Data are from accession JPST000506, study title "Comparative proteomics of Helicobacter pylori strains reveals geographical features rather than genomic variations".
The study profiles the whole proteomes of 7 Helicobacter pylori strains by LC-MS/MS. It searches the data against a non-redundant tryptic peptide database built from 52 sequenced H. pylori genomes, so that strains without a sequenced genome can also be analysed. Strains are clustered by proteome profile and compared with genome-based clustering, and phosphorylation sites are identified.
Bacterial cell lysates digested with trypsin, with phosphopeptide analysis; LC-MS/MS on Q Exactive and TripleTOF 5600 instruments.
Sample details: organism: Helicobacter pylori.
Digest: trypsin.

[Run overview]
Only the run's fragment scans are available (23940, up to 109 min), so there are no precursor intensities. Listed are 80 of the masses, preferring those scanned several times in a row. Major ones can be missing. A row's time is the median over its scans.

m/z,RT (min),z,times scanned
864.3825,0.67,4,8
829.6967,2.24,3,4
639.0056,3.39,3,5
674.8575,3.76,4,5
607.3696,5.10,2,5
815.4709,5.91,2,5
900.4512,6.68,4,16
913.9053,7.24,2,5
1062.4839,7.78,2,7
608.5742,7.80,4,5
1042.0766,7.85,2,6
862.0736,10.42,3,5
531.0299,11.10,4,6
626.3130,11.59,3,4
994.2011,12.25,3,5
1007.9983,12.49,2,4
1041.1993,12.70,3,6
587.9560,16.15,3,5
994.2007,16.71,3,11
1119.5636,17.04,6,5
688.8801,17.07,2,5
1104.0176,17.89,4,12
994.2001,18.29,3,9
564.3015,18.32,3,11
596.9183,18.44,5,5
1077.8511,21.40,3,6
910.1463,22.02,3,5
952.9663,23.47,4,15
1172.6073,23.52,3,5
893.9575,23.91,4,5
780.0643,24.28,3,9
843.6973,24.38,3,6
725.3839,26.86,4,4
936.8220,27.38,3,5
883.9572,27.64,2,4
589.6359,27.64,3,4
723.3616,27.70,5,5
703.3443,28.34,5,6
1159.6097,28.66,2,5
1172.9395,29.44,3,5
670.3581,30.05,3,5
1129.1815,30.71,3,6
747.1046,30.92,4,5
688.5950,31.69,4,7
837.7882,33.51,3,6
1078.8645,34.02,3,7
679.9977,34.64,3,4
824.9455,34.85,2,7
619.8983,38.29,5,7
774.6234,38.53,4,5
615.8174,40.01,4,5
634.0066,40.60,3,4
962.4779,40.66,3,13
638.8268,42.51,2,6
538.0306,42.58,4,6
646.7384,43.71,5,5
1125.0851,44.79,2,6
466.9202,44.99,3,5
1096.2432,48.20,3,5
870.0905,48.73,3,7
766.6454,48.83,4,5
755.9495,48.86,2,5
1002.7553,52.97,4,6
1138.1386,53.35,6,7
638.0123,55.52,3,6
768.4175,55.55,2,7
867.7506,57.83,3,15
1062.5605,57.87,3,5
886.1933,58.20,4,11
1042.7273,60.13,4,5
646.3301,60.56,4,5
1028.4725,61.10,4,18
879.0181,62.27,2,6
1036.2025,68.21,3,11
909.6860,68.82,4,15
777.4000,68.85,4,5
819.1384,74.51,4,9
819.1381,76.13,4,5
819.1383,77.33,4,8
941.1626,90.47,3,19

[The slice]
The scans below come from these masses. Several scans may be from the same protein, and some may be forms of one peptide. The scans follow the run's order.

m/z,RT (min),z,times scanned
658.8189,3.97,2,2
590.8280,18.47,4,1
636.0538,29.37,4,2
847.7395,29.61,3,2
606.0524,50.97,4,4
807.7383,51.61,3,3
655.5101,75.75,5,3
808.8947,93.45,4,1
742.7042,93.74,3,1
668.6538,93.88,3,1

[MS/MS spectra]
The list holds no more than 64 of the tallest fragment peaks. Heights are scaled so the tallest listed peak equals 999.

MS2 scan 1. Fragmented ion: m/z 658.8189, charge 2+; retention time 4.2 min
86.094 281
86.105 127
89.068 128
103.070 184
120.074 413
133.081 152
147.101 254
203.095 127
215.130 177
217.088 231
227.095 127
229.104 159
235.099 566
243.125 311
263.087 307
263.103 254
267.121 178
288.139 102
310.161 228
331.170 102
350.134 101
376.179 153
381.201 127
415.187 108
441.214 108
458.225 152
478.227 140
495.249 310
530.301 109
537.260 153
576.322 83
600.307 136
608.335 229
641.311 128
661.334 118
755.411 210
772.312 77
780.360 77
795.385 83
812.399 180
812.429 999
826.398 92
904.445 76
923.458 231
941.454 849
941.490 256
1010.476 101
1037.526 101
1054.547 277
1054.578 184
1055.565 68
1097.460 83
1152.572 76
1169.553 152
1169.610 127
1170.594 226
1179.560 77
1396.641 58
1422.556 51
Peak identities:
| m/z | ion |
|---|---|
| 86.09 | Imm-L/I |
| 263.10 | b2 |
| 478.23 | y4-NH3 |
| 495.25 | y4 |
| 608.34 | y5 |
| 755.41 | y6 |
| 812.43 | y7 |
| 923.46 | y8-H2O |
| 941.49 | y8 |
| 1037.53 | y9-NH3 |
| 1054.55 | y9 |
| 1152.57 | y10-NH3 |
Best candidate: FDLEGFLNAYK
Certainty: almost certain
Alternatives: none found
Source protein: Ribosomal silencing factor RsfS (rsfS, O25960)

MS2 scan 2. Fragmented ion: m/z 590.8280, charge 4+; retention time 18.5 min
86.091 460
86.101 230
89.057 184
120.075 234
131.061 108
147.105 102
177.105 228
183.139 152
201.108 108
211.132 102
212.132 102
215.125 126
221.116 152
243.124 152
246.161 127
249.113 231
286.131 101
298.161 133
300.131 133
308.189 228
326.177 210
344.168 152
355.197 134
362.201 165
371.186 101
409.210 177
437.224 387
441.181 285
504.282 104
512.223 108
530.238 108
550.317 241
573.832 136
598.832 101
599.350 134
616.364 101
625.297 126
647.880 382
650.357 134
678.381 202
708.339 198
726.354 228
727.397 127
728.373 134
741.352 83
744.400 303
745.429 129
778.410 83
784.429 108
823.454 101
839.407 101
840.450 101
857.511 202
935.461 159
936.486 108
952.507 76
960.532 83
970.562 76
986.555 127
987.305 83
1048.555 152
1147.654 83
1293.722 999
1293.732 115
Peak identities:
| m/z | ion |
|---|---|
| 512.22 | b5-H2O |
| 530.24 | b5 |
| 550.32 | y9^2+ |
| 599.35 | y5-NH3 |
| 616.36 | y5 |
| 726.35 | b7-H2O |
| 727.40 | y6-NH3 |
| 857.51 | y7 |
| 936.49 | b9-H2O |
| 986.56 | y8 |
| 1293.73 | y11 |
Best candidate: ADIETLTIPIPPLEIQQEIVK
Certainty: highly likely
Alternatives: none found
Source protein: HP848-like protein (hsdS, Q8RTM0)

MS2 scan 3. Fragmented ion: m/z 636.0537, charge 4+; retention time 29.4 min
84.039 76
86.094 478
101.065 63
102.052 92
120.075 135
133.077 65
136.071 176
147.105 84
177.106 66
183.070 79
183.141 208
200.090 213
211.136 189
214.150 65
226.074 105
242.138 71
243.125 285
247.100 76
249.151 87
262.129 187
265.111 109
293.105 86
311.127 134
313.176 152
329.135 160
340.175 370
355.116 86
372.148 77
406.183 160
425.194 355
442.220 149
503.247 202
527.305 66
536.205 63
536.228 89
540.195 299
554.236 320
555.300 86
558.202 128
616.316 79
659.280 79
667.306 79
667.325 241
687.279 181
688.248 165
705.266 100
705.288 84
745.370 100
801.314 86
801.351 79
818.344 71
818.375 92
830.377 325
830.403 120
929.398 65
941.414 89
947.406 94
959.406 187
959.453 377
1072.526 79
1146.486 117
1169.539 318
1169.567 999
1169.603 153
Peak identities:
| m/z | ion |
|---|---|
| 86.09 | Imm-L/I |
| 503.25 | int PIEY |
| 536.23 | y4-H2O |
| 540.20 | b5-H2O |
| 554.24 | y4 |
| 667.33 | y5 |
| 687.28 | b6-H2O |
| 688.25 | b6-NH3 |
| 705.29 | b6 |
| 801.35 | b7-NH3 |
| 818.38 | b7 |
| 830.40 | y6 |
| 929.40 | b8-H2O |
| 941.41 | y7-H2O |
| 947.41 | b8 |
| 959.45 | y7 |
| 1072.53 | y8 |
| 1146.49 | b10 |
| 1169.57 | y9 |
Best candidate: ENEQGFLEAQIIPIEYLEYDK
Certainty: almost certain
Alternatives: none found
Source protein: a variant or close relative of Lon protease (lon, P55995)

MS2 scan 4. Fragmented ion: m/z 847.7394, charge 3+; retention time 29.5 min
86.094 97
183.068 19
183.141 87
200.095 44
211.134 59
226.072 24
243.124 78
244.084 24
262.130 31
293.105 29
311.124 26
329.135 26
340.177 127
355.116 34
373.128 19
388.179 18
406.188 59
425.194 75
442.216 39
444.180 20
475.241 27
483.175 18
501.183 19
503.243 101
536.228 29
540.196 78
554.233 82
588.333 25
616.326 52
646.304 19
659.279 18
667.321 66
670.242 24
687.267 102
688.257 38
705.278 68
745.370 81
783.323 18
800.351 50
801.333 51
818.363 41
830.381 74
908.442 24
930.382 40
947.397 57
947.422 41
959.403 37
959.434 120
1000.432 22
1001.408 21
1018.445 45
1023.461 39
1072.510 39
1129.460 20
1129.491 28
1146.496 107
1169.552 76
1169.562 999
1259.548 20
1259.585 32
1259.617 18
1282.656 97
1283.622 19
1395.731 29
Same neutral mass as scan 3, at another charge and at about the same time. The peaks in common include scan 3's b7, b8, b10, y4, y5, y7, y8 and y9.
Peak identities:
| m/z | ion |
|---|---|
| 86.09 | Imm-L/I |
| 355.12 | b3-H2O |
| 373.13 | b3 |
| 425.19 | y3 |
| 483.18 | b4-H2O |
| 501.18 | b4 |
| 503.24 | int PIEY |
| 536.23 | y4-H2O |
| 540.20 | b5-H2O |
| 554.23 | y4 |
| 616.33 | int PIEYL |
| 667.32 | y5 |
| 687.27 | b6-H2O |
| 688.26 | b6-NH3 |
| 705.28 | b6 |
| 745.37 | int PIEYLE |
| 800.35 | b7-H2O |
| 801.33 | b7-NH3 |
| 818.36 | b7 |
| 830.38 | y6 |
| 930.38 | b8-NH3 |
| 947.42 | b8 |
| 959.43 | y7 |
| 1000.43 | b9-H2O |
| 1001.41 | b9-NH3 |
| 1018.45 | b9 |
| 1072.51 | y8 |
| 1129.49 | b10-NH3 |
| 1146.50 | b10 |
| 1169.56 | y9 |
| 1259.59 | b11 |
| 1282.66 | y10 |
| 1395.73 | y11 |
Best candidate: ENEQGFLEAQIIPIEYLEYDK
Certainty: almost certain
Alternatives: none found
Source protein: a variant or close relative of Lon protease (lon, P55995)

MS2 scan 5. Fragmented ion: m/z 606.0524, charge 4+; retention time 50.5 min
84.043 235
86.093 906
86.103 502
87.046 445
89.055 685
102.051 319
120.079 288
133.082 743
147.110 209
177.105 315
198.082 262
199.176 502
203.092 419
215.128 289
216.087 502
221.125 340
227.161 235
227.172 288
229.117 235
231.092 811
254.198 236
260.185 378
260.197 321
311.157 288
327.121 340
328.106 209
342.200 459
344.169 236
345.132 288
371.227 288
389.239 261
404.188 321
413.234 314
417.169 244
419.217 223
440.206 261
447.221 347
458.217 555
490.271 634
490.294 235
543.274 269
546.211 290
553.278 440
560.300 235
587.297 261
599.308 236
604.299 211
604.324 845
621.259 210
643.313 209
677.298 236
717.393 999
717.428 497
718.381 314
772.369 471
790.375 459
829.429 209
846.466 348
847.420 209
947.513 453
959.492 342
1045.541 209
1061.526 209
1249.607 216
Peak identities:
| m/z | ion |
|---|---|
| 84.04 | Imm-E-H2O |
| 120.08 | Imm-F |
| 147.11 | y1 |
| 227.17 | b2 |
| 260.20 | y2 |
| 342.20 | b3 |
| 371.23 | y3-H2O |
| 389.24 | y3 |
| 413.23 | b4 |
| 447.22 | int LDAF |
| 490.29 | y4 |
| 560.30 | b5 |
| 587.30 | y5-NH3 |
| 604.32 | y5 |
| 717.43 | y6 |
| 829.43 | y7-NH3 |
| 846.47 | y7 |
| 947.51 | y8 |
Best candidate: ILDAFTELNTELNTELNTELK
Certainty: almost certain
Alternatives: none found
Source protein: HP848-like protein (hsdS, Q8RTM0)

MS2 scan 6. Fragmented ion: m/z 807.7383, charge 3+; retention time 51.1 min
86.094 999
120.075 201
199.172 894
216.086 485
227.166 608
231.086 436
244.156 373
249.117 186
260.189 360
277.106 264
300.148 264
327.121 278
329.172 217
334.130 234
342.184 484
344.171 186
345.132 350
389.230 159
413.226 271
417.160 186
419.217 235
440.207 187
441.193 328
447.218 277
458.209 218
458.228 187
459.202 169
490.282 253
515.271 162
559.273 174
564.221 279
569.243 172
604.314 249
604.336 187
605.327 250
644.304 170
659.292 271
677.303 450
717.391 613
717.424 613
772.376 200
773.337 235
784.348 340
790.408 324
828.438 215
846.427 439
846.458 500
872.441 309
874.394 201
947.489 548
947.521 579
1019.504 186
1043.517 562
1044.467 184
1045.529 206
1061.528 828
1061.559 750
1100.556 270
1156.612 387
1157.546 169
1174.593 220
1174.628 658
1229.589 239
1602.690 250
The same neutral mass as scan 5, in a different charge state. Shared peaks include that scan's y4, y5, y6 and y7.
Peak identities:
| m/z | ion |
|---|---|
| 86.09 | Imm-L/I |
| 458.23 | int TELN |
| 490.28 | y4 |
| 604.34 | y5 |
| 717.42 | y6 |
| 772.38 | b7-H2O |
| 790.41 | b7 |
| 828.44 | y7-H2O |
| 846.46 | y7 |
| 872.44 | y15-NH3^2+ |
| 947.49 | y8 |
| 1043.52 | y9-H2O |
| 1061.56 | y9 |
| 1100.56 | b10-H2O |
| 1156.61 | y10-H2O |
| 1174.63 | y10 |
| 1229.59 | b11-H2O |
Best candidate: ILDAFTELNTELNTELNTELK
Certainty: highly likely
Alternatives: none found
Source protein: HP848-like protein (hsdS, Q8RTM0)

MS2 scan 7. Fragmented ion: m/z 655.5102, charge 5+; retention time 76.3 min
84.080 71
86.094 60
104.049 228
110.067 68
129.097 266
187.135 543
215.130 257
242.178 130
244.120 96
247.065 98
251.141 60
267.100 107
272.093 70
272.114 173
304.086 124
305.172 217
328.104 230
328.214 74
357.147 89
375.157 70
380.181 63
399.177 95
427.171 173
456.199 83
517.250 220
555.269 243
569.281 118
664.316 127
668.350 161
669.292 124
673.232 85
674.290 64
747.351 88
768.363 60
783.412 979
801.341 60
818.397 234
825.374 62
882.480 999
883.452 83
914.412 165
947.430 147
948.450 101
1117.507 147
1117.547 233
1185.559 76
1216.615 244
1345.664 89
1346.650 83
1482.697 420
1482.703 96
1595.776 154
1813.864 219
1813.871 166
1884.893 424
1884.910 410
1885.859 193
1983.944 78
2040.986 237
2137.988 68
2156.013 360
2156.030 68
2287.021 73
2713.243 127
Peak identities: nothing assigned
Best candidate: unassigned

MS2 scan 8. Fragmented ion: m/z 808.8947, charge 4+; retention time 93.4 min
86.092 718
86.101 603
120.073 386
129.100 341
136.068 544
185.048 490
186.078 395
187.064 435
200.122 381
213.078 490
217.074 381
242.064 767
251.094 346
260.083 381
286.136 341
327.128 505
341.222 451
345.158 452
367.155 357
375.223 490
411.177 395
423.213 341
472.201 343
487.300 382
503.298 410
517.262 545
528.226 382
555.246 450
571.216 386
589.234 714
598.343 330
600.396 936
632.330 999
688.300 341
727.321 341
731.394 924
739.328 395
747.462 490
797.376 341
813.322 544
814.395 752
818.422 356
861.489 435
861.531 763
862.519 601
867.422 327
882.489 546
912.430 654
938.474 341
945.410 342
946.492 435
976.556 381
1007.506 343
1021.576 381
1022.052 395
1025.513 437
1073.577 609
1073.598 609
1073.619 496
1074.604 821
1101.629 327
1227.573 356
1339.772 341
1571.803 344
Peak identities:
| m/z | ion |
|---|---|
| 472.20 | b5 |
| 503.30 | y4 |
| 632.33 | y5 |
| 731.39 | y6 |
| 867.42 | b24^3+ |
Best candidate: DAIGDLFSQIIESAHTEEELSSKVEQLSR via the M+1 peak
Certainty: about even
Alternatives: DSGLDTVSVTDC(cam)HIVLGYLNPDNFLGGLIK (less likely)
The evidence is split between these peptides.
Source protein: a variant or close relative of Methyl-accepting chemotaxis protein TlpB (tlpB, A0AAE7AND4), if the peptide is right

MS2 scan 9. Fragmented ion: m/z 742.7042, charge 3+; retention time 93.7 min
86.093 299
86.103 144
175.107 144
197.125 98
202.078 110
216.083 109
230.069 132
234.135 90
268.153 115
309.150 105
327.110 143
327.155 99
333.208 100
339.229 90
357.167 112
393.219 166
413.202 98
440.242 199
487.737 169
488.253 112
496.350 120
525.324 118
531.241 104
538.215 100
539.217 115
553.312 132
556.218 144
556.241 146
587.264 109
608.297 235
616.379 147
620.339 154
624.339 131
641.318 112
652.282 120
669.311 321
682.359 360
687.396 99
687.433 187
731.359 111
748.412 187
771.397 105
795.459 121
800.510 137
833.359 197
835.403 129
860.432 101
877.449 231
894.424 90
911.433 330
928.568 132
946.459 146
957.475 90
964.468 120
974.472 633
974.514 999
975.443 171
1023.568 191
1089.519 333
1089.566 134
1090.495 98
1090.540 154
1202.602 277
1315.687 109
Peak identities:
| m/z | ion |
|---|---|
| 86.09 | Imm-L/I |
| 202.08 | a2 |
| 393.22 | y3 |
| 538.22 | b6-H2O |
| 556.24 | b6 |
| 620.34 | y5 |
| 641.32 | a7 |
| 669.31 | b7 |
| 748.41 | y6 |
| 860.43 | y7-NH3 |
| 877.45 | y7 |
| 911.43 | b9 |
| 957.48 | y8-NH3 |
| 974.51 | y8 |
| 1089.52 | y9 |
| 1202.60 | y10 |
| 1315.69 | y11 |
Best candidate: (cam)-GDPASALLEILDPEQNIAFR
Certainty: less likely
Alternatives: none found
Source protein: a variant or close relative of Lon protease (lon, P55995), if the peptide is right

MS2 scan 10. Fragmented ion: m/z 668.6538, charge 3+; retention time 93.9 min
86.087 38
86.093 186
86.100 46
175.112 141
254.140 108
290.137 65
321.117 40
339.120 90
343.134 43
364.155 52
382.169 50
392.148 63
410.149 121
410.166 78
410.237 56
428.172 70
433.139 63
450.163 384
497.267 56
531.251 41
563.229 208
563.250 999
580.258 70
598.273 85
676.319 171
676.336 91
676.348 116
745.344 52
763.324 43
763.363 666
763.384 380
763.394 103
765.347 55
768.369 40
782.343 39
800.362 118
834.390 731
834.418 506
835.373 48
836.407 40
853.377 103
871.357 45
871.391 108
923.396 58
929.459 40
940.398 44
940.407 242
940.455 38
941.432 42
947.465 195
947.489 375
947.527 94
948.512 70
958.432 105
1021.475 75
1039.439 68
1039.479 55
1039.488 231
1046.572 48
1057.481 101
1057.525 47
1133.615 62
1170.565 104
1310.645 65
Peak identities:
| m/z | ion |
|---|---|
| 86.09 | Imm-L/I |
| 410.17 | b5-H2O |
| 428.17 | b5 |
| 497.27 | int PSAGIA |
| 563.25 | y4 |
| 598.27 | b7 |
| 676.35 | y5 |
| 763.38 | y6 |
| 782.34 | b9-H2O |
| 800.36 | b9 |
| 834.42 | y7 |
| 853.38 | b10-H2O |
| 871.39 | b10 |
| 940.41 | b11-H2O |
| 947.49 | y8 |
| 958.43 | b11 |
| 1039.49 | b12-H2O |
| 1046.57 | y9 |
| 1057.48 | b12 |
| 1133.62 | y10 |
| 1170.57 | b13 |
| 1310.65 | b15-H2O |
Best candidate: DGPSAGIAMASVIASILC(cam)DR
Certainty: almost certain
Alternatives: none found
Source protein: a variant or close relative of Lon protease (lon, P55995)

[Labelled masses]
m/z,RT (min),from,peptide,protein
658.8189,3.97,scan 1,FDLEGFLNAYK,rsfS
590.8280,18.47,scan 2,ADIETLTIPIPPLEIQQEIVK,hsdS
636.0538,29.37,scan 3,ENEQGFLEAQIIPIEYLEYDK,a variant or close relative of lon
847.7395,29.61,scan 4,ENEQGFLEAQIIPIEYLEYDK,a variant or close relative of lon
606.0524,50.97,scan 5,ILDAFTELNTELNTELNTELK,hsdS
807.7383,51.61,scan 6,ILDAFTELNTELNTELNTELK,hsdS
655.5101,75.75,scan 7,unlabelled,-
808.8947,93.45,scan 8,DAIGDLFSQIIESAHTEEELSSKVEQLSR via the M+1 peak (uncertain),"a variant or close relative of tlpB, if the peptide is right"
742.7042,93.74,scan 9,(cam)-GDPASALLEILDPEQNIAFR (only a guess),"a variant or close relative of lon, if the peptide is right"
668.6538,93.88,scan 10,DGPSAGIAMASVIASILC(cam)DR,a variant or close relative of lon

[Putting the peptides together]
- Scans 2, 5 and 6: 2 peptides of HP848-like protein (hsdS, Q8RTM0). These scans cover residues 175-195 and 368-388 of its 436 residues.
- Scans 3, 4 and 10: 2 peptides of Lon protease (lon, P55995) or of its close relatives. Scan 9 may belong here too.